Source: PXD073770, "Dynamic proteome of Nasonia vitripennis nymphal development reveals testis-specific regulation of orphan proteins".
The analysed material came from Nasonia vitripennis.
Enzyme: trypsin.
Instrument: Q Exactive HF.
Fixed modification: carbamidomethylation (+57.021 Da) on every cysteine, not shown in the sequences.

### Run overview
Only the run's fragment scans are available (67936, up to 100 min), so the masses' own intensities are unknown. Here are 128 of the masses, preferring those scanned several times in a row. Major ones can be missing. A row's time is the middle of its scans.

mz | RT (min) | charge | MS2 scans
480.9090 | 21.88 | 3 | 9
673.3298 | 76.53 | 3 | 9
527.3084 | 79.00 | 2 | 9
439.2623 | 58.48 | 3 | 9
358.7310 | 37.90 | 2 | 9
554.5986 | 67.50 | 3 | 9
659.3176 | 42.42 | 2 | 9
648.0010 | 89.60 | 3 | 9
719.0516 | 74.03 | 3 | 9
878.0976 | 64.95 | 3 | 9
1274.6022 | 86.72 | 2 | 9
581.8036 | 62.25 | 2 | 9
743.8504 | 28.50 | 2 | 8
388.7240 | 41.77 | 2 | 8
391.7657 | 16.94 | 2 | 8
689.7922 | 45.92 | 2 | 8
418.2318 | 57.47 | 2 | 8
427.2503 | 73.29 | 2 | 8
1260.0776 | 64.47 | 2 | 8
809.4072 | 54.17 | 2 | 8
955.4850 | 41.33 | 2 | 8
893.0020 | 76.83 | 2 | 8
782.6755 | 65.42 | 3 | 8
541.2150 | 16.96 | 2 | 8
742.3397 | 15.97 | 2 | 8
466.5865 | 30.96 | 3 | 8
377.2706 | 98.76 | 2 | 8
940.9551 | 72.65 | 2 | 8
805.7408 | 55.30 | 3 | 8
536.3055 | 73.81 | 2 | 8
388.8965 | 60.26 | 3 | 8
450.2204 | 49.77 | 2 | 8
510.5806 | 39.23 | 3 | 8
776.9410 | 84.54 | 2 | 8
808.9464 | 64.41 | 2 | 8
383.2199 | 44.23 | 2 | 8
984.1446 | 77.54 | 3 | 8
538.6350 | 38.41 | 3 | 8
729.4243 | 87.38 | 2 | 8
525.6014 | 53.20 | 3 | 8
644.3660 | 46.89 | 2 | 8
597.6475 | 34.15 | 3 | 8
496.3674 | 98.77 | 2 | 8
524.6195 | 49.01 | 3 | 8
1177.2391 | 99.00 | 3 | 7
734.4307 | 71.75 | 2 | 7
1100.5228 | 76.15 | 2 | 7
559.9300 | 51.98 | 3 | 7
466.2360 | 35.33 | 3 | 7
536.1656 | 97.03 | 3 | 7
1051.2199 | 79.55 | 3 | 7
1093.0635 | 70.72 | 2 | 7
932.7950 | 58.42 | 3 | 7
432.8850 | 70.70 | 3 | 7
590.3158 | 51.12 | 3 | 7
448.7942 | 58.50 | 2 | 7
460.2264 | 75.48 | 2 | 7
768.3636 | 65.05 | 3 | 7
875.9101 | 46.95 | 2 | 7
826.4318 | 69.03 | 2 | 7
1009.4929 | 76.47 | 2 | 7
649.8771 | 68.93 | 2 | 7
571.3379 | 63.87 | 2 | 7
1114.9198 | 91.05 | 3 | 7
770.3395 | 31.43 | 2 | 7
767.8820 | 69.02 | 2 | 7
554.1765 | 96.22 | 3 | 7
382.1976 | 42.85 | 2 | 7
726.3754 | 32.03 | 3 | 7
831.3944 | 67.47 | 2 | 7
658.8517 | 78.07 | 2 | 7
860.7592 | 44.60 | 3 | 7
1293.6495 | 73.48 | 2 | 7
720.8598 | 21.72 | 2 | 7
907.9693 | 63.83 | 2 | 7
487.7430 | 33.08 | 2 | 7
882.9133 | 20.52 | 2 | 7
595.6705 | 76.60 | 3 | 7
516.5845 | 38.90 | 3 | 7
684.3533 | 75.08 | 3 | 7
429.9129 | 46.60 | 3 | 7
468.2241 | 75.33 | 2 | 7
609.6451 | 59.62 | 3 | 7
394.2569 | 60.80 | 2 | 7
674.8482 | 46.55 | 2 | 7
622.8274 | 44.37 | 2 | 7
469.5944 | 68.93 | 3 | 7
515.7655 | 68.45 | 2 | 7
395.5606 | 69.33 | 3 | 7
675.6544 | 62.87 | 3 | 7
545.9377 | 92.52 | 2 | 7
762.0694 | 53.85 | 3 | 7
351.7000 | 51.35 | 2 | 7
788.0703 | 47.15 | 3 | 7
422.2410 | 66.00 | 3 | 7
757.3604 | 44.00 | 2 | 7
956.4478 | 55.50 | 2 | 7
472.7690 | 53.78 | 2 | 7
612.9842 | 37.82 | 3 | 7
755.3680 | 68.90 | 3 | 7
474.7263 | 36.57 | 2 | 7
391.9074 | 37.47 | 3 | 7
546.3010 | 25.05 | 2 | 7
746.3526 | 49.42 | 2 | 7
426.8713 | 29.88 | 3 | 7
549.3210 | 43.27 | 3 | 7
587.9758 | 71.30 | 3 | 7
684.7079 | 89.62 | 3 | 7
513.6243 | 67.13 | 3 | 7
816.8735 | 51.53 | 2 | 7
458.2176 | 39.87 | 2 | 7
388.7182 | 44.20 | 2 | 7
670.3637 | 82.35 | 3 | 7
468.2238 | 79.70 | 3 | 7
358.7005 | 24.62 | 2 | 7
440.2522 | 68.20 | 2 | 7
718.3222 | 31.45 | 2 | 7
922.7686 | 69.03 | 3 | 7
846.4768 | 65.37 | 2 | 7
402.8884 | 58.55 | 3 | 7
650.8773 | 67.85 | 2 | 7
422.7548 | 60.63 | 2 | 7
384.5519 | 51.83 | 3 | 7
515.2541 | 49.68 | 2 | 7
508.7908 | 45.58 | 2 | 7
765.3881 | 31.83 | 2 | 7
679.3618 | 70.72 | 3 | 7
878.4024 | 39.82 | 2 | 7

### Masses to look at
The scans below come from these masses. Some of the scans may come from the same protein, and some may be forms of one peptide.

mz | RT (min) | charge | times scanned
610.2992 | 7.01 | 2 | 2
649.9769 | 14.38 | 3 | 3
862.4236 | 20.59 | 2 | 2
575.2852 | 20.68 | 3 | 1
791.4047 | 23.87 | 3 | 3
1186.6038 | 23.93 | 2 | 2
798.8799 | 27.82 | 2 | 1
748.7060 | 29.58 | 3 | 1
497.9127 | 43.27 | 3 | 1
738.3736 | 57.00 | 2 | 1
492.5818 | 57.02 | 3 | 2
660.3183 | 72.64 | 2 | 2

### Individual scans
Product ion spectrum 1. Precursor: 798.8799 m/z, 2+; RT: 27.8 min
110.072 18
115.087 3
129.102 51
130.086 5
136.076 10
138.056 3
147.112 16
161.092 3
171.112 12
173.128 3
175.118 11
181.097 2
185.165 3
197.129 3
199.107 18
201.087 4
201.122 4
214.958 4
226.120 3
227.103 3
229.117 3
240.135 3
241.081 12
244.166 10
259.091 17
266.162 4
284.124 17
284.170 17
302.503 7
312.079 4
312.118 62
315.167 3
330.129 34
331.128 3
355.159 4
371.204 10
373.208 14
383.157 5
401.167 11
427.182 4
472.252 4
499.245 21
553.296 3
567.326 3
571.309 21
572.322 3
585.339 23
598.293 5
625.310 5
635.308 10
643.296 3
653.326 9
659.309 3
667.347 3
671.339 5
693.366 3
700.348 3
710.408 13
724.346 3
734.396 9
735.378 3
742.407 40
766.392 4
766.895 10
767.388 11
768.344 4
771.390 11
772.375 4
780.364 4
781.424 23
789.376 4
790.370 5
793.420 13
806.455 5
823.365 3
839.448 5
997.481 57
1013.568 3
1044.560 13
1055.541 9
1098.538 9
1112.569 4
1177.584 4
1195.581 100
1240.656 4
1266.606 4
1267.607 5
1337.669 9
Identified fragments: y(1) (147.112), y(3) (373.208), y(5) (571.309), y(6) (700.348), y(7) (771.390), y(9) (997.481), y(9)²⁺ (499.245), y(10) (1098.538), y(11) (1195.581), y(11)²⁺ (598.293), y(12) (1266.606), y(13) (1337.669), b(2) (259.091), b(3) (330.129), b(4) (401.167), y(1)-H2O (129.102), y(1)-NH3 (130.086), y(5)-H2O (553.296), y(11)-H2O (1177.584), y(12)-NH3²⁺ (625.310), b(2)-H2O (241.081), b(3)-H2O (312.118), b(4)-H2O (383.157), p-H2O²⁺ (789.376), int. PT-CO (171.112), int. PT-H2O (181.097), int. PT (199.107), int. EA (201.087), int. PE (227.103), int. AAP (240.135), int. PEAE (427.182), y(12)+i (1267.607)
Best match: EEAAPTPEAEPTPEK at M+1
Probability correct: 0.99
From: EF-hand domain-containing protein (100115182, K7IPE2)

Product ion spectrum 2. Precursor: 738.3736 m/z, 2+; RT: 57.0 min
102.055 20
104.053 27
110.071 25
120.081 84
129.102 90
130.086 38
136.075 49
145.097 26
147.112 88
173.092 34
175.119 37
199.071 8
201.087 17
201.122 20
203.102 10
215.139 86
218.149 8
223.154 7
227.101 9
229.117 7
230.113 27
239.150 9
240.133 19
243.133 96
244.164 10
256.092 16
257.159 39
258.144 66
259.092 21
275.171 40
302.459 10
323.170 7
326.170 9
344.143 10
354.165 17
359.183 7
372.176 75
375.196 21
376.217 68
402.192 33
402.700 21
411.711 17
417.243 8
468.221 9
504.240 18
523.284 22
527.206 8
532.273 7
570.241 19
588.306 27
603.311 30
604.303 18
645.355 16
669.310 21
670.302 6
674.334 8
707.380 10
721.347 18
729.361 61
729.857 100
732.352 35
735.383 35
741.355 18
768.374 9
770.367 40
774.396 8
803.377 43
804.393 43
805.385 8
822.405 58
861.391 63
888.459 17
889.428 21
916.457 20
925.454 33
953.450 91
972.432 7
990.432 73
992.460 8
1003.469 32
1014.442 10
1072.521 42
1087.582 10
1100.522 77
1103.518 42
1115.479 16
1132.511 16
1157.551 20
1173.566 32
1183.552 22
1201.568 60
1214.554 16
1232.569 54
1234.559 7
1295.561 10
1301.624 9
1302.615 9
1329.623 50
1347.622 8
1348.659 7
Identified fragments: y(1) (147.112), y(2) (275.171), y(3) (376.217), y(4) (523.284), y(6) (741.355), b(6) (588.306), b(7) (735.383), b(8) (822.405), b(8)²⁺ (411.711), b(9) (953.450), b(10) (1100.522), b(11) (1201.568), b(12) (1329.623), y(1)-H2O (129.102), y(1)-NH3 (130.086), y(2)-H2O (257.159), y(2)-NH3 (258.144), y(12)-H2O (1301.624), y(12)-NH3 (1302.615), b(7)-H2O²⁺ (359.183), b(8)-H2O (804.393), b(8)-NH3 (805.385), b(8)-H2O²⁺ (402.700), b(9)-H2O²⁺ (468.221), b(11)-H2O (1183.552), a(7) (707.380), a(9) (925.454), a(10) (1072.521), a(11) (1173.566), p-H2O²⁺ (729.361), p-NH3²⁺ (729.857), immonium M (104.053), immonium F (120.081)
Best match: RTGSSVFSMFTQK
Probability correct: 0.90
From: EF-hand domain-containing protein (100115182, K7IPE2)
Probable co-eluting peptide: IEELEEEVEAER (2+), giving y(1) (175.119), b(2) (243.133), b(3) (372.176), y(3) (375.196), y(4) (504.240), y(5) (603.311), y(6) (732.352), y(7) (861.391), y(8) (990.432), y(9) (1103.518), y(10) (1232.569)

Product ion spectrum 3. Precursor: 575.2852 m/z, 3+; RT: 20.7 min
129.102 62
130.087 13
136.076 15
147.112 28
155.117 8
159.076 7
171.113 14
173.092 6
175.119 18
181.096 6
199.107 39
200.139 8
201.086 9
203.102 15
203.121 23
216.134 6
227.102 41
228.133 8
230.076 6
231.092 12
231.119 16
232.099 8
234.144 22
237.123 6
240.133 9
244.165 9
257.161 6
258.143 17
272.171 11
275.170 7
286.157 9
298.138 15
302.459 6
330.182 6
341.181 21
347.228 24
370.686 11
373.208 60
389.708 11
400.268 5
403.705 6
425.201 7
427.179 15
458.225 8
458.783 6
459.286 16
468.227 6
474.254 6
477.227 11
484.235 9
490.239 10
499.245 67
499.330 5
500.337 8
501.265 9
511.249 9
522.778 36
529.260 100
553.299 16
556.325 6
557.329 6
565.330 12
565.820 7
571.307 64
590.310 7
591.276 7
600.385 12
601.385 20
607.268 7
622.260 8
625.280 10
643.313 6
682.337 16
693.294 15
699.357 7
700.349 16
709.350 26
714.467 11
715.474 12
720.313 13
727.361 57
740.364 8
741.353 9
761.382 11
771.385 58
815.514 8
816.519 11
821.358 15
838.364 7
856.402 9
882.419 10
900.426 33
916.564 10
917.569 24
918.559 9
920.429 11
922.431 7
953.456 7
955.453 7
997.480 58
Identified fragments: y(1) (147.112), y(3) (373.208), y(4) (474.254), y(5) (571.307), y(5)²⁺ (286.157), y(6) (700.349), y(7) (771.385), y(8) (900.426), y(9) (997.480), y(9)²⁺ (499.245), b(2) (258.143), b(4) (458.225), b(5) (529.260), b(7) (727.361), b(9) (953.456), b(9)²⁺ (477.227), y(1)-H2O (129.102), y(1)-NH3 (130.087), y(5)-H2O (553.299), y(6)-H2O (682.337), y(8)-H2O (882.419), y(9)-H2O²⁺ (490.239), b(2)-H2O (240.133), b(5)-H2O (511.249), b(7)-H2O (709.350), b(8)-H2O²⁺ (403.705), b(9)-H2O²⁺ (468.227), a(5) (501.265), int. PT-CO (171.113), int. EA-CO (173.092), int. PT-H2O (181.096), int. PT (199.107), int. EA (201.086), int. PE (227.102), int. PEA (298.138), int. AAPT (341.181), int. PTPE (425.201), int. PEAE (427.179), int. PTPEAE (625.280)
Best match: KEEAAPTPEAEPTPEK
Probability correct: 0.99
From: EF-hand domain-containing protein (100115182, K7IPE2)

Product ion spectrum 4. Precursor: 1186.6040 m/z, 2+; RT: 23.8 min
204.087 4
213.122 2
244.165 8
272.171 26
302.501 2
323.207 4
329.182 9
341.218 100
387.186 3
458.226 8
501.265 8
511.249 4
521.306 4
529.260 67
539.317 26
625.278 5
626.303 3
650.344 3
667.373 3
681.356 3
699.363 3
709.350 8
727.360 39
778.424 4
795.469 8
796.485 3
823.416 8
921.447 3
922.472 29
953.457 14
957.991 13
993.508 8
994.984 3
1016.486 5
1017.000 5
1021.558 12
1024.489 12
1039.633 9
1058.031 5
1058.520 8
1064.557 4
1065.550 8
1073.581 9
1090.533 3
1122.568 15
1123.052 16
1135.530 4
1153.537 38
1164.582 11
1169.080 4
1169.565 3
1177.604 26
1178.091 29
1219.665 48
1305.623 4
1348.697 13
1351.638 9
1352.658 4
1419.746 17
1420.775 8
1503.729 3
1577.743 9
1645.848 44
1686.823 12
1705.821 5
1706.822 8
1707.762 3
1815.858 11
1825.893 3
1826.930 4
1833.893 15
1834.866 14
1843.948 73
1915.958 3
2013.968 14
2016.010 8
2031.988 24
Against scan 3, this peptide measures about 648.36 Da heavier. Recurring here: that scan's b(4), b(5), b(7) and b(9). Shifted by that mass: scan 3's y(1) to 795.469 (y(7) here), y(3) to 1021.558 (y(9) here), y(5) to 1219.665 (y(11) here), y(6) to 1348.697 (y(12) here), y(7) to 1419.746 (y(13) here).
Identified fragments: y(2) (244.165), y(3) (341.218), y(5) (539.317), y(6) (667.373), y(7) (795.469), y(9) (1021.558), y(11) (1219.665), y(12) (1348.697), y(13) (1419.746), y(15) (1645.848), y(15)²⁺ (823.416), y(17) (1843.948), y(17)²⁺ (922.472), y(18)²⁺ (957.991), y(19)²⁺ (993.508), y(20)²⁺ (1058.031), y(21)²⁺ (1122.568), b(3) (387.186), b(4) (458.226), b(5) (529.260), b(6) (626.303), b(7) (727.360), b(9) (953.457), b(10) (1024.489), b(11) (1153.537), b(13) (1351.638), b(15) (1577.743), b(16) (1705.821), b(17) (1833.893), b(19) (2031.988), b(19)²⁺ (1016.486), y(3)-H2O (323.207), y(5)-H2O (521.306), y(6)-NH3 (650.344), y(17)-NH3 (1826.930), b(5)-H2O (511.249), b(7)-H2O (709.350), b(11)-H2O (1135.530), b(17)-H2O (1815.858), b(19)-H2O (2013.968), a(5) (501.265), a(7) (699.363), p-H2O²⁺ (1177.604), p-NH3²⁺ (1178.091), int. PTPEAE (625.278), int. PTPEKQ (681.356), b(16)+i (1706.822)
Best match: KEEAAPTPEAEPTPEKQPTPPK
Probability correct: 0.99
From: EF-hand domain-containing protein (100115182, K7IPE2)

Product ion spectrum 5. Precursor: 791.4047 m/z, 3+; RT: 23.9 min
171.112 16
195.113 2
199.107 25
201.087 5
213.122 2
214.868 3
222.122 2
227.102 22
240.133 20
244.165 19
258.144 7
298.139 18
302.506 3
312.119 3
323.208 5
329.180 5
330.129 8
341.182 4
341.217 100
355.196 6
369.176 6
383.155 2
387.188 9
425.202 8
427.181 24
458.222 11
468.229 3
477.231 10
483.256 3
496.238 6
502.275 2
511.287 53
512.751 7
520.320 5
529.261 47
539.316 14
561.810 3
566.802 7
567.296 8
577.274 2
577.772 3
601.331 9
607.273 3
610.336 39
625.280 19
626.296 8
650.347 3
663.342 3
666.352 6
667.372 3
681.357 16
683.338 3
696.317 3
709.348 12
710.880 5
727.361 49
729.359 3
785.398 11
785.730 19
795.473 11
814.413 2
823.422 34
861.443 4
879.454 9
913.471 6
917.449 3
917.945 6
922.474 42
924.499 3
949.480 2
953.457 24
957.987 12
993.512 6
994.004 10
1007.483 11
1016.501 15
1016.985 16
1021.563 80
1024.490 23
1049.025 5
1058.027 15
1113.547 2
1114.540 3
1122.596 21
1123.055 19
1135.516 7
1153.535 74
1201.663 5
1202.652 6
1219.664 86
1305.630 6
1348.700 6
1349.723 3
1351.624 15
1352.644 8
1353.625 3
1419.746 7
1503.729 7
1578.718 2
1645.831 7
Same neutral mass as scan 4, in a different charge state and at about the same time. The peaks in common include scan 4's y(12), y(13), y(15), y(15)²⁺, y(17)²⁺, y(18)²⁺, y(19)²⁺ and y(20)²⁺.
Identified fragments: y(2) (244.165), y(3) (341.217), y(3)²⁺ (171.112), y(5) (539.316), y(6) (667.372), y(7) (795.473), y(9) (1021.563), y(9)²⁺ (511.287), y(10)²⁺ (561.810), y(11) (1219.664), y(11)²⁺ (610.336), y(12) (1348.700), y(13) (1419.746), y(15) (1645.831), y(15)²⁺ (823.422), y(17)²⁺ (922.474), y(18)²⁺ (957.987), y(19)²⁺ (993.512), y(20)²⁺ (1058.027), b(2) (258.144), b(3) (387.188), b(4) (458.222), b(5) (529.261), b(7) (727.361), b(9) (953.457), b(9)²⁺ (477.231), b(10) (1024.490), b(10)²⁺ (512.751), b(11) (1153.535), b(11)²⁺ (577.274), b(13) (1351.624), b(17)²⁺ (917.449), b(19)²⁺ (1016.501), b(21)²⁺ (1113.547), y(3)-H2O (323.208), y(4)-NH3²⁺ (213.122), y(6)-NH3 (650.347), y(9)-H2O²⁺ (502.275), y(11)-H2O (1201.663), y(11)-NH3 (1202.652), y(11)-H2O²⁺ (601.331), y(12)-NH3²⁺ (666.352), y(15)-H2O²⁺ (814.413), y(17)-H2O²⁺ (913.471), y(18)-NH3²⁺ (949.480), y(20)-H2O²⁺ (1049.025), b(2)-H2O (240.133), b(3)-H2O (369.176), b(7)-H2O (709.348), b(9)-H2O²⁺ (468.229), b(11)-H2O (1135.516), p-H2O³⁺ (785.398), p-NH3³⁺ (785.730), int. PP (195.113), int. PT (199.107), int. EA (201.087), int. PE (227.102), int. PEA (298.139), int. EEA-H2O (312.119), int. EEA (330.129), int. AAPT (341.182), int. PEK (355.196), int. PTPE (425.202), int. PEAE (427.181), int. PEKQ (483.256), int. PTPEA (496.238), int. PTPEAE (625.280), int. PTPEKQ (681.357), b(11)²⁺+i (577.772)
Best match: KEEAAPTPEAEPTPEKQPTPPK
Probability correct: 0.99
From: EF-hand domain-containing protein (100115182, K7IPE2)

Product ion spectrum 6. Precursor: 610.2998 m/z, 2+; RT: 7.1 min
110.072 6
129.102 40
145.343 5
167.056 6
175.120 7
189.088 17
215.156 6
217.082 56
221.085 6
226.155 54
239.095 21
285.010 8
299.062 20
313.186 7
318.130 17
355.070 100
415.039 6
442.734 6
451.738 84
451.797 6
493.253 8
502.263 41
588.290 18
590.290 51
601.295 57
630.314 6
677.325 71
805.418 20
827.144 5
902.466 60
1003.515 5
Identified fragments: y(1) (175.120), y(6) (590.290), y(7) (677.325), y(8) (805.418), y(9) (902.466), y(9)²⁺ (451.738), y(10) (1003.515), y(10)²⁺ (502.263), b(2) (217.082), b(3) (318.130), b(6) (630.314), y(9)-H2O²⁺ (442.734), y(10)-H2O²⁺ (493.253), a(2) (189.088), p-H2O²⁺ (601.295), int. PK (226.155), int. PKS (313.186)
Best match: SETPKSPSGSSR
Probability correct: 0.99
From: EF-hand domain-containing protein (100115182, K7IPE2)

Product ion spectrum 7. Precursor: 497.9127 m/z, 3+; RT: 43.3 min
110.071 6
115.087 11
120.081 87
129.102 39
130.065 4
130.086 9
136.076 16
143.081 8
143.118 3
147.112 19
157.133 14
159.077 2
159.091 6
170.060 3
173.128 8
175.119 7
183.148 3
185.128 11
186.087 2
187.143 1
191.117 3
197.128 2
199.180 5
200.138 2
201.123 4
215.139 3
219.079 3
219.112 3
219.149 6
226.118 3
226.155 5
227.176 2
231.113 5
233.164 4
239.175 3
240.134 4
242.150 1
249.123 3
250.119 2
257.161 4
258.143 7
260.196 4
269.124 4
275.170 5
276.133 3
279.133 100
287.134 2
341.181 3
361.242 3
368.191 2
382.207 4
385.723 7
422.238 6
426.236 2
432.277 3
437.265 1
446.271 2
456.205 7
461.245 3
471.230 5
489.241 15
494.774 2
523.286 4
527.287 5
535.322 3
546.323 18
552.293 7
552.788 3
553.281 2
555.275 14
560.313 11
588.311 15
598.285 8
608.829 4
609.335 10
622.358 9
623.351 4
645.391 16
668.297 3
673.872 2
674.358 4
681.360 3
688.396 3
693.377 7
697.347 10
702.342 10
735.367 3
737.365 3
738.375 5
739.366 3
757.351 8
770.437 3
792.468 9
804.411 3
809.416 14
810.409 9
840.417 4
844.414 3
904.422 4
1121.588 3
Compared with scan 2, the neutral mass is about 15.98 Da heavier. Shared peaks include that scan's b(6), y(1), y(2) and y(4). Moved by the same mass: scan 2's y(6) to 757.351.
Identified fragments: y(1) (147.112), y(2) (275.170), y(4) (523.286), y(6) (757.351), y(7) (904.422), b(5) (489.241), b(6) (588.311), b(7)²⁺ (368.191), y(1)-H2O (129.102), y(1)-NH3 (130.086), y(2)-H2O (257.161), y(2)-NH3 (258.143), y(7)-CH4SO (840.417), b(5)-H2O (471.230), a(5) (461.245), a(6) (560.313), immonium F (120.081)
Best match: RTGSSVFSM[Oxidation]FTQK
Probability correct: 0.98
From: EF-hand domain-containing protein (100115182, K7IPE2)
Probable co-eluting peptide: AAPKDDVFVNATIK (3+), giving b(2) (143.081), b(3) (240.134), y(2) (260.196), y(3) (361.242), y(5) (546.323), b(6) (598.285), y(6) (645.391), b(7) (697.347), b(8) (844.414)

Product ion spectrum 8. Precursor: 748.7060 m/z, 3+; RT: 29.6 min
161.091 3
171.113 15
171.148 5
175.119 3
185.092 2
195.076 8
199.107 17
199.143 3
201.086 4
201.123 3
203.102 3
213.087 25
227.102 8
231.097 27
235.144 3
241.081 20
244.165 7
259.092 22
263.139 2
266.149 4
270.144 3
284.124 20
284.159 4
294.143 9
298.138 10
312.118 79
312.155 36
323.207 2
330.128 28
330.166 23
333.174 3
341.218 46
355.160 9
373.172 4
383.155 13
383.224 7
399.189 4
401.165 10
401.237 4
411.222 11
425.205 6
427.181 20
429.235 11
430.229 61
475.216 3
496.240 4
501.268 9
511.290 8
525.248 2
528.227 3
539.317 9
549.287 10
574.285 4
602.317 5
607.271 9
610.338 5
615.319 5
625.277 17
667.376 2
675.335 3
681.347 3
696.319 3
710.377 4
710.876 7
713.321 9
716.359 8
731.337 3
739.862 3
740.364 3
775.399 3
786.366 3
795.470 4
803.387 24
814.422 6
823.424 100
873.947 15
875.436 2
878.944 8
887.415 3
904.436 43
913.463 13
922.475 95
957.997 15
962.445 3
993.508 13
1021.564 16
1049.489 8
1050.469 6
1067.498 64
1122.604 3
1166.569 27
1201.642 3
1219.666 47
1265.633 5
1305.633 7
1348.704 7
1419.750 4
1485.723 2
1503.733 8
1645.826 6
Compared with scan 5, this peptide measures about 128.10 Da lighter. The peaks in common include that scan's y(11)²⁺, y(12), y(13), y(15), y(15)²⁺, y(17)²⁺, y(18)²⁺ and y(19)²⁺. Moved by the same mass: that scan's b(3) to 259.092 (b(2) here), b(4) to 330.128 (b(3) here), b(5) to 401.165 (b(4) here).
Identified fragments: y(2) (244.165), y(3) (341.218), y(3)²⁺ (171.113), y(5) (539.317), y(6) (667.376), y(7) (795.470), y(9) (1021.564), y(9)²⁺ (511.290), y(10) (1122.604), y(11) (1219.666), y(11)²⁺ (610.338), y(12) (1348.704), y(13) (1419.750), y(13)²⁺ (710.377), y(15) (1645.826), y(15)²⁺ (823.424), y(16)²⁺ (873.947), y(17)²⁺ (922.475), y(18)²⁺ (957.997), y(19)²⁺ (993.508), b(2) (259.092), b(3) (330.128), b(4) (401.165), b(7) (696.319), y(3)-H2O (323.207), y(15)-H2O²⁺ (814.422), y(17)-H2O²⁺ (913.463), b(2)-H2O (241.081), b(3)-H2O (312.118), b(4)-H2O (383.155), a(2) (231.097), a(4) (373.172), int. PT (199.107), int. EA (201.086), int. PE (227.102), int. APT (270.144), int. PEA (298.138), int. TPEA (399.189), int. PTPE (425.205), int. PEAE (427.181), int. PTPEA (496.240), int. PTPEAE (625.277), y(13)²⁺+i (710.876)
Best match: EEAAPTPEAEPTPEKQPTPPK
Probability correct: 0.99
From: EF-hand domain-containing protein (100115182, K7IPE2)

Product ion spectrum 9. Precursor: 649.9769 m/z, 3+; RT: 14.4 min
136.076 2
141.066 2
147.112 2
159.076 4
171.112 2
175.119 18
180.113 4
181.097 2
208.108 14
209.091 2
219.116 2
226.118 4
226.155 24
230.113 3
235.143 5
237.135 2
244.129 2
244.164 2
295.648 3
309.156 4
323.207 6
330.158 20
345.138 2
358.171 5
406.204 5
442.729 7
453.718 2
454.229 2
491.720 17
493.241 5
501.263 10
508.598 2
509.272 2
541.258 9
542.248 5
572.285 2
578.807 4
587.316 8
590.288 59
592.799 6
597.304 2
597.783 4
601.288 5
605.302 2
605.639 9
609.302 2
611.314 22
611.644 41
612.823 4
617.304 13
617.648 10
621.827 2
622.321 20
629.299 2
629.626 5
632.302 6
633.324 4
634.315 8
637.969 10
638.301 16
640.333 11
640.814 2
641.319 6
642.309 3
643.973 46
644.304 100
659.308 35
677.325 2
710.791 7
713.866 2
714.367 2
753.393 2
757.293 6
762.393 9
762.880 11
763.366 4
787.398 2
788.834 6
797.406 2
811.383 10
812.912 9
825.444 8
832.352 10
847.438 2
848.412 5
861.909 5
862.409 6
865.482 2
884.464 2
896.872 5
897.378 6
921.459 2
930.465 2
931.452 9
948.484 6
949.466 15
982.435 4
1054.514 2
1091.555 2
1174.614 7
Identified fragments: y(1) (175.119), y(4) (406.204), y(5) (493.241), y(6) (590.288), y(6)²⁺ (295.648), y(7) (757.293), y(9) (982.435), y(9)²⁺ (491.720), y(10)²⁺ (542.248), y(15)²⁺ (811.383), y(15)³⁺ (541.258), y(16)²⁺ (861.909), b(2) (226.118), y(6)-H2O (572.285), y(7)-H3PO4 (659.308), y(7)-H3PO4²⁺ (330.158), y(8)-H3PO4 (787.398), y(9)-H3PO4 (884.464), y(9)-H3PO4²⁺ (442.729), y(12)-H3PO4²⁺ (601.288), y(14)-H3PO4²⁺ (713.866), y(15)-H3PO4²⁺ (762.393), y(16)-H3PO4²⁺ (812.912), b(2)-H2O (208.108), b(2)-NH3 (209.091), b(3)-H2O (309.156), b(8)-H2O (847.438), b(8)-NH3 (848.412), b(9)-H2O (948.484), b(9)-NH3 (949.466), b(11)-NH3 (1174.614), b(11)-H2O²⁺ (587.316), p-H2O³⁺ (643.973), p-NH3³⁺ (644.304), int. PK (226.155), int. PPK (323.207), int. PPKSET (640.333), y(14)-H3PO4²⁺+i (714.367), y(16)²⁺+i (862.409)
Best match: QPTPPKSETPKS[Phospho]PSGSSR
Probability correct: 0.99
From: EF-hand domain-containing protein (100115182, K7IPE2)

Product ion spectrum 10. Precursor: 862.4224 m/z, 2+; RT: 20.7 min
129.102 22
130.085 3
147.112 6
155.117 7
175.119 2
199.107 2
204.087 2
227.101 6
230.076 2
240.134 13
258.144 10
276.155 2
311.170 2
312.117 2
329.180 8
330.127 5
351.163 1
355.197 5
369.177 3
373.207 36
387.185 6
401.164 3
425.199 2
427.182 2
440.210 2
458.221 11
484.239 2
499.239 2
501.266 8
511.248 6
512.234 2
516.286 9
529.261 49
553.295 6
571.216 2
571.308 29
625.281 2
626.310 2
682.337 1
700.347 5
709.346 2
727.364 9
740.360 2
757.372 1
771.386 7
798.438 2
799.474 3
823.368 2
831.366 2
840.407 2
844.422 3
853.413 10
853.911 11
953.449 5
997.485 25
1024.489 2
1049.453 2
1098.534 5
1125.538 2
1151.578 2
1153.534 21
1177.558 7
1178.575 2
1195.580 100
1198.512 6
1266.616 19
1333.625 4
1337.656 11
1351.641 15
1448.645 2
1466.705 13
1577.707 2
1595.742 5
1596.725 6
The same neutral mass as scan 3, in a different charge state and at about the same time. The peaks in common include that scan's b(9), y(1), y(3), y(5), y(6), y(7), y(9) and y(9)²⁺.
Identified fragments: y(1) (147.112), y(2) (276.155), y(3) (373.207), y(5) (571.308), y(6) (700.347), y(7) (771.386), y(9) (997.485), y(9)²⁺ (499.239), y(10) (1098.534), y(11) (1195.580), y(12) (1266.616), y(13) (1337.656), y(14) (1466.705), y(15) (1595.742), b(2) (258.144), b(3) (387.185), b(4) (458.221), b(5) (529.261), b(6) (626.310), b(7) (727.364), b(9) (953.449), b(10) (1024.489), b(11) (1153.534), b(13) (1351.641), b(15) (1577.707), y(1)-H2O (129.102), y(1)-NH3 (130.085), y(3)-H2O (355.197), y(5)-H2O (553.295), y(6)-H2O (682.337), y(11)-H2O (1177.558), y(11)-NH3 (1178.575), b(2)-H2O (240.134), b(3)-H2O (369.177), b(4)-H2O (440.210), b(5)-H2O (511.248), b(5)-NH3 (512.234), b(7)-H2O (709.346), b(13)-H2O (1333.625), a(5) (501.266), a(11) (1125.538), p-H2O²⁺ (853.413), p-NH3²⁺ (853.911), int. PT (199.107), int. PE (227.101), int. EEA-H2O (312.117), int. EEA (330.127), int. EEAA (401.164), int. PTPE (425.199), int. PEAE (427.182), int. PTPEAE (625.281)
Best match: KEEAAPTPEAEPTPEK
Probability correct: 0.99
From: EF-hand domain-containing protein (100115182, K7IPE2)

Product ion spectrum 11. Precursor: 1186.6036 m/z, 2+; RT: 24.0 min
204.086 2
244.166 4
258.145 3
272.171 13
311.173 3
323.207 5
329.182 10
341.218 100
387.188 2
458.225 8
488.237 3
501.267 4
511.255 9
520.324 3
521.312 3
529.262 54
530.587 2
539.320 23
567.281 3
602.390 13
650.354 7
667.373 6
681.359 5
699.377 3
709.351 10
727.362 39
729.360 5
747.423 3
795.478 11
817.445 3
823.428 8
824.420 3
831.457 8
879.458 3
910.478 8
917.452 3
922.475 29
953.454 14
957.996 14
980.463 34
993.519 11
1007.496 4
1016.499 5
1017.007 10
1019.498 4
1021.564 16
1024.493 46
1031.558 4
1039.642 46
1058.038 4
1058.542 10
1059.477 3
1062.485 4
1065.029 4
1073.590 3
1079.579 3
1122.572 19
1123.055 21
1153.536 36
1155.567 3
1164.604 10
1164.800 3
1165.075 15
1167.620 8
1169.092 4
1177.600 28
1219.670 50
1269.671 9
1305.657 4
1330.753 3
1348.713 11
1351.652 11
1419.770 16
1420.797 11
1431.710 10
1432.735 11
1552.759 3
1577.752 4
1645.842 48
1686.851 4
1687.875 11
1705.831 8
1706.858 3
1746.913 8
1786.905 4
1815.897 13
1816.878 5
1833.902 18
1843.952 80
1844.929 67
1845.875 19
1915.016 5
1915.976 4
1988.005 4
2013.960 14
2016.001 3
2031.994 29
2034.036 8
Same neutral mass as scan 5, at another charge and at about the same time. The peaks in common include that scan's y(12), y(13), y(15), y(15)²⁺, y(17)²⁺, y(18)²⁺, y(19)²⁺ and y(20)²⁺.
Identified fragments: y(2) (244.166), y(3) (341.218), y(5) (539.320), y(6) (667.373), y(7) (795.478), y(9) (1021.564), y(11) (1219.670), y(12) (1348.713), y(13) (1419.770), y(15) (1645.842), y(15)²⁺ (823.428), y(16) (1746.913), y(17) (1843.952), y(17)²⁺ (922.475), y(18) (1915.016), y(18)²⁺ (957.996), y(19)²⁺ (993.519), y(20)²⁺ (1058.038), y(21)²⁺ (1122.572), b(2) (258.145), b(3) (387.188), b(4) (458.225), b(5) (529.262), b(7) (727.362), b(8) (824.420), b(9) (953.454), b(10) (1024.493), b(11) (1153.536), b(13) (1351.652), b(15) (1577.752), b(16) (1705.831), b(17) (1833.902), b(17)²⁺ (917.452), b(19) (2031.994), b(19)²⁺ (1016.499), b(20)²⁺ (1065.029), y(3)-H2O (323.207), y(5)-H2O (521.312), y(6)-NH3 (650.354), b(5)-H2O (511.255), b(7)-H2O (709.351), b(17)-H2O (1815.897), b(17)-NH3 (1816.878), b(19)-H2O (2013.960), b(19)-H2O²⁺ (1007.496), a(5) (501.267), p-H2O²⁺ (1177.600), int. PTPEKQ (681.359), b(19)²⁺+i (1017.007), y(20)²⁺+i (1058.542)
Best match: KEEAAPTPEAEPTPEKQPTPPK
Probability correct: 0.99
From: EF-hand domain-containing protein (100115182, K7IPE2)

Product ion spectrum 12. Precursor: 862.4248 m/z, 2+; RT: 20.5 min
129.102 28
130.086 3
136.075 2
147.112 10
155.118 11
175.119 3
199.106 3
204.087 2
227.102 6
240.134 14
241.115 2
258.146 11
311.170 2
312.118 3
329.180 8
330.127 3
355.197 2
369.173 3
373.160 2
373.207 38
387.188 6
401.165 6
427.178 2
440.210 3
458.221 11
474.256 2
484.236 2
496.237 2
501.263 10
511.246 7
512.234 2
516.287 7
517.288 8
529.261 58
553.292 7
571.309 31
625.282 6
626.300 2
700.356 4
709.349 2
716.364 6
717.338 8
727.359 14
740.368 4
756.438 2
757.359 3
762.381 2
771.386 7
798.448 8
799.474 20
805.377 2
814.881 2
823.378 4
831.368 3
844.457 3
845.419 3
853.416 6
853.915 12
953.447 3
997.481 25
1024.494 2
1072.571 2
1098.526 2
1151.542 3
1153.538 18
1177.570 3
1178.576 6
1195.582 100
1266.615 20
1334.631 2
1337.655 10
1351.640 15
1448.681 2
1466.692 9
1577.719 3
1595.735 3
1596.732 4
Same neutral mass as scan 3, in a different charge state and at about the same time. The peaks in common include scan 3's b(9), y(1), y(3), y(4), y(5), y(6), y(7) and y(9).
Identified fragments: y(1) (147.112), y(3) (373.207), y(4) (474.256), y(5) (571.309), y(6) (700.356), y(7) (771.386), y(9) (997.481), y(10) (1098.526), y(11) (1195.582), y(12) (1266.615), y(13) (1337.655), y(14) (1466.692), y(15) (1595.735), b(2) (258.146), b(3) (387.188), b(4) (458.221), b(5) (529.261), b(7) (727.359), b(9) (953.447), b(10) (1024.494), b(11) (1153.538), b(13) (1351.640), b(14) (1448.681), b(15) (1577.719), y(1)-H2O (129.102), y(1)-NH3 (130.086), y(3)-H2O (355.197), y(5)-H2O (553.292), y(11)-H2O (1177.570), b(2)-H2O (240.134), b(2)-NH3 (241.115), b(3)-H2O (369.173), b(4)-H2O (440.210), b(5)-H2O (511.246), b(5)-NH3 (512.234), b(7)-H2O (709.349), b(13)-NH3 (1334.631), a(5) (501.263), p-H2O²⁺ (853.416), p-NH3²⁺ (853.915), int. PT (199.106), int. PE (227.102), int. EEA-H2O (312.118), int. EEA (330.127), int. EEAA (401.165), int. PEAE (427.178), int. PTPEA (496.237), int. PTPEAE (625.282), y(15)+i (1596.732)
Best match: KEEAAPTPEAEPTPEK
Probability correct: 0.99
From: EF-hand domain-containing protein (100115182, K7IPE2)

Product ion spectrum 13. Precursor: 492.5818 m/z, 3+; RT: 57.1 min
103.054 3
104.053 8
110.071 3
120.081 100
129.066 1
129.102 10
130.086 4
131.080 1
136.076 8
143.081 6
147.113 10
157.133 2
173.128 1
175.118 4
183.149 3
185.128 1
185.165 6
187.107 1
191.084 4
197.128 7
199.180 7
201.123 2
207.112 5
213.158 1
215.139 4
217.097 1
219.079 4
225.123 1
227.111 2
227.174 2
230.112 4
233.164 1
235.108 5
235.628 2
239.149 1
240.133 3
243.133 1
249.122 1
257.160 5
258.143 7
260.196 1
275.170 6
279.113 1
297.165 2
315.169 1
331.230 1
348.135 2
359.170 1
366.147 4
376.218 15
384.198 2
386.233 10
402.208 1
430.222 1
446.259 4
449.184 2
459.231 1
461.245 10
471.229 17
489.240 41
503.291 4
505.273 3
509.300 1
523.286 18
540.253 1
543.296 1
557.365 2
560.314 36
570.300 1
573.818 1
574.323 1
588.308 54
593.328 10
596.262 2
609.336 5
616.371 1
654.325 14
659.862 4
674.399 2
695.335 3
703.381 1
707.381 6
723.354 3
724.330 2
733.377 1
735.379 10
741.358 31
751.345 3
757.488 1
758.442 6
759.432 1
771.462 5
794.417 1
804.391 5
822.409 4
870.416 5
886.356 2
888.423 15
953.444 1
The same neutral mass as scan 2, at another charge and at about the same time. Recurring here: scan 2's b(7), b(8), b(9), y(1), y(2), y(3), y(4) and y(6).
Identified fragments: y(1) (147.113), y(2) (275.170), y(3) (376.218), y(4) (523.286), y(5) (654.325), y(6) (741.358), y(7) (888.423), b(4) (402.208), b(5) (489.240), b(6) (588.308), b(7) (735.379), b(8) (822.409), b(9) (953.444), y(1)-H2O (129.102), y(1)-NH3 (130.086), y(2)-H2O (257.160), y(2)-NH3 (258.143), y(4)-H2O (505.273), y(6)-H2O (723.354), y(6)-NH3 (724.330), y(7)-H2O (870.416), b(3)-H2O (297.165), b(4)-H2O (384.198), b(5)-H2O (471.229), b(6)-H2O (570.300), b(8)-H2O (804.391), a(5) (461.245), a(6) (560.314), a(7) (707.381), a(8) (794.417), int. SV (187.107), int. SM-CO (191.084), int. FS-CO (207.112), int. FS-H2O (217.097), int. SM (219.079), int. TQ (230.112), int. FS (235.108), int. FT (249.122), int. MF (279.113), int. FSM-H2O (348.135), int. FSM (366.147), immonium M (104.053), immonium F (120.081)
Best match: RTGSSVFSMFTQK
Probability correct: 0.99
From: EF-hand domain-containing protein (100115182, K7IPE2)

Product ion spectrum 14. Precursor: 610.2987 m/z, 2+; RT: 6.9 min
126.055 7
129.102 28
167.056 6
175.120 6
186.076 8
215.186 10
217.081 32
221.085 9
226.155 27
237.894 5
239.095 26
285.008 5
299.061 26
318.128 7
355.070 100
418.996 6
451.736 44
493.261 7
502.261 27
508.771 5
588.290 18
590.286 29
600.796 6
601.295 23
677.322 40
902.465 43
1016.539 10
The same precursor as scan 6 and at about the same time. The peaks in common include that scan's b(2), b(3), y(1), y(6), y(7), y(9), y(9)²⁺ and y(10)²⁺.
Identified fragments: y(1) (175.120), y(6) (590.286), y(7) (677.322), y(9) (902.465), y(9)²⁺ (451.736), y(10)²⁺ (502.261), b(2) (217.081), b(3) (318.128), y(10)-H2O²⁺ (493.261), p-H2O²⁺ (601.295), int. PK (226.155)
Best match: SETPKSPSGSSR
Probability correct: 0.90
From: EF-hand domain-containing protein (100115182, K7IPE2)

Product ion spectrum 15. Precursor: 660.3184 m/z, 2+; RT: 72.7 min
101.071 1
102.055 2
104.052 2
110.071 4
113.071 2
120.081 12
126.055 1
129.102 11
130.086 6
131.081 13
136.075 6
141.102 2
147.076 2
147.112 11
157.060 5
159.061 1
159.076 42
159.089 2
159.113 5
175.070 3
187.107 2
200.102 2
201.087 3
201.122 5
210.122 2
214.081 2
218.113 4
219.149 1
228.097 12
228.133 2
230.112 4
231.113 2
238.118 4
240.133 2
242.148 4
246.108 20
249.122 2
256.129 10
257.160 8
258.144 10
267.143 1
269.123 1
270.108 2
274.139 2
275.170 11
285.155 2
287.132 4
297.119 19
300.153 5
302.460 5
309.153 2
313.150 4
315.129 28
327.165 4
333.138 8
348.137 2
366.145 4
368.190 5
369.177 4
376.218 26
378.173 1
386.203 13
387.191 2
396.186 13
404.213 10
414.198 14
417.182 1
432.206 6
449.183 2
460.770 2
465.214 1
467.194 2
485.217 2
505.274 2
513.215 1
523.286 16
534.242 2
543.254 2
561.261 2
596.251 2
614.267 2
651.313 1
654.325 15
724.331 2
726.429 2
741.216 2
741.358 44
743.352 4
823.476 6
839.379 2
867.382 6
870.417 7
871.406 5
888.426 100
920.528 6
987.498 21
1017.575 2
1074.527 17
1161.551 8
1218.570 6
Against scan 13, the neutral mass is about 156.10 Da lighter. Shared peaks include scan 13's y(1), y(2), y(3), y(4), y(5), y(6) and y(7). Shifted by that mass: scan 13's b(4) to 246.108 (b(3) here), b(5) to 333.138 (b(4) here), b(6) to 432.206 (b(5) here).
Identified fragments: y(1) (147.112), y(2) (275.170), y(3) (376.218), y(4) (523.286), y(5) (654.325), y(6) (741.358), y(7) (888.426), y(8) (987.498), y(9) (1074.527), y(10) (1161.551), y(11) (1218.570), b(2) (159.076), b(3) (246.108), b(4) (333.138), b(5) (432.206), y(1)-H2O (129.102), y(1)-NH3 (130.086), y(2)-H2O (257.160), y(2)-NH3 (258.144), y(4)-H2O (505.274), y(6)-NH3 (724.331), y(7)-H2O (870.417), y(7)-NH3 (871.406), b(3)-H2O (228.097), b(4)-H2O (315.129), b(5)-H2O (414.198), b(6)-H2O (561.261), a(2) (131.081), a(3) (218.113), a(5) (404.213), p-H2O²⁺ (651.313), int. SS-CO (147.076), int. SS-H2O (157.060), int. SV-CO (159.113), int. SS (175.070), int. SV (187.107), int. TQ (230.112), int. FT-H2O (231.113), int. FT (249.122), int. SSV-H2O (256.129), int. SSV (274.139), int. FSM-H2O (348.137), int. FSM (366.145), int. VFSM (465.214), int. SMFT (467.194), int. FSMF (513.215), immonium Q (101.071), immonium M (104.052), immonium F (120.081)
Best match: TGSSVFSMFTQK
Probability correct: 0.99
From: EF-hand domain-containing protein (100115182, K7IPE2)
Probable co-eluting peptide: MFGRDPYPPPPPPPFLR (3+), giving y(6) (726.429), y(7) (823.476), b(7) (867.382), y(8) (920.528)

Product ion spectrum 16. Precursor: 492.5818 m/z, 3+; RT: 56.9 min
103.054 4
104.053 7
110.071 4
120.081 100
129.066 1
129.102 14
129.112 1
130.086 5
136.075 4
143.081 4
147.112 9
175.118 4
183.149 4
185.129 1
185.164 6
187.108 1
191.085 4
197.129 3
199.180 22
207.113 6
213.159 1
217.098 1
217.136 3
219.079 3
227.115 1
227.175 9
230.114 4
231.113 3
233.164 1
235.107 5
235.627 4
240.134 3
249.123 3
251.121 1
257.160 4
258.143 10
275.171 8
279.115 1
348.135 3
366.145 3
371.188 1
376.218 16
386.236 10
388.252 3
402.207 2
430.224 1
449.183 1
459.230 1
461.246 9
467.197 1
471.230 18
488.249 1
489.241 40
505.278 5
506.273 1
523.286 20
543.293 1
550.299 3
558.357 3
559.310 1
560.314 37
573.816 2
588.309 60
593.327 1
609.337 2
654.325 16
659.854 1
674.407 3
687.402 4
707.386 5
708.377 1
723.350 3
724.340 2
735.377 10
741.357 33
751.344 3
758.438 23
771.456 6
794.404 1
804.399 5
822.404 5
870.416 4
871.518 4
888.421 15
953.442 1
The same precursor as scan 13 and at about the same time. Shared peaks include scan 13's b(9), y(1), y(2), y(3), y(4), y(5), y(6) and y(7).
Identified fragments: y(1) (147.112), y(2) (275.171), y(3) (376.218), y(4) (523.286), y(5) (654.325), y(6) (741.357), y(7) (888.421), b(4) (402.207), b(5) (489.241), b(6) (588.309), b(7) (735.377), b(8) (822.404), b(9) (953.442), y(1)-H2O (129.102), y(1)-NH3 (130.086), y(2)-H2O (257.160), y(2)-NH3 (258.143), y(4)-H2O (505.278), y(6)-H2O (723.350), y(7)-H2O (870.416), b(5)-H2O (471.230), b(8)-H2O (804.399), a(1) (129.112), a(5) (461.246), a(6) (560.314), a(7) (707.386), int. SV (187.108), int. SM-CO (191.085), int. FS-CO (207.113), int. FS-H2O (217.098), int. SM (219.079), int. TQ (230.114), int. FT-H2O (231.113), int. FS (235.107), int. FT (249.123), int. MF-CO (251.121), int. MF (279.115), int. FSM-H2O (348.135), int. FSM (366.145), int. SMFT (467.197), immonium M (104.053), immonium F (120.081)
Best match: RTGSSVFSMFTQK
Probability correct: 0.99
From: EF-hand domain-containing protein (100115182, K7IPE2)
Probable co-eluting peptide: LLAEGLLQK (2+), giving b(2) (227.175), y(3) (388.252), y(5) (558.357), y(6) (687.402), y(7) (758.438), y(8) (871.518)

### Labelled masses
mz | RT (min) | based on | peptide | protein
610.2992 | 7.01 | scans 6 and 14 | SETPKSPSGSSR | EF-hand domain-containing protein (K7IPE2)
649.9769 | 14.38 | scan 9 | QPTPPKSETPKS[Phospho]PSGSSR | EF-hand domain-containing protein (K7IPE2)
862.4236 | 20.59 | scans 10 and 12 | KEEAAPTPEAEPTPEK | EF-hand domain-containing protein (K7IPE2)
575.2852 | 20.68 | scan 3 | KEEAAPTPEAEPTPEK | EF-hand domain-containing protein (K7IPE2)
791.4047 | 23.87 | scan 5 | KEEAAPTPEAEPTPEKQPTPPK | EF-hand domain-containing protein (K7IPE2)
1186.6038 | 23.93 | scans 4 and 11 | KEEAAPTPEAEPTPEKQPTPPK | EF-hand domain-containing protein (K7IPE2)
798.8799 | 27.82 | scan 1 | EEAAPTPEAEPTPEK at M+1 | EF-hand domain-containing protein (K7IPE2)
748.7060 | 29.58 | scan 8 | EEAAPTPEAEPTPEKQPTPPK | EF-hand domain-containing protein (K7IPE2)
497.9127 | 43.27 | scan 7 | RTGSSVFSM[Oxidation]FTQK | EF-hand domain-containing protein (K7IPE2)
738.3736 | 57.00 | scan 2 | RTGSSVFSMFTQK | EF-hand domain-containing protein (K7IPE2)
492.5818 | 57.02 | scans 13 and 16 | RTGSSVFSMFTQK | EF-hand domain-containing protein (K7IPE2)
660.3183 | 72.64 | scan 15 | TGSSVFSMFTQK | EF-hand domain-containing protein (K7IPE2)

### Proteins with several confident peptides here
- Scans 1, 2, 3, 4, 5, 6, 7, 8, 9, 10, 11, 12, 13, 14, 15 and 16: 8 peptides of EF-hand domain-containing protein (100115182, K7IPE2). These scans cover residues 18-51 and 61-73 of its 217 residues.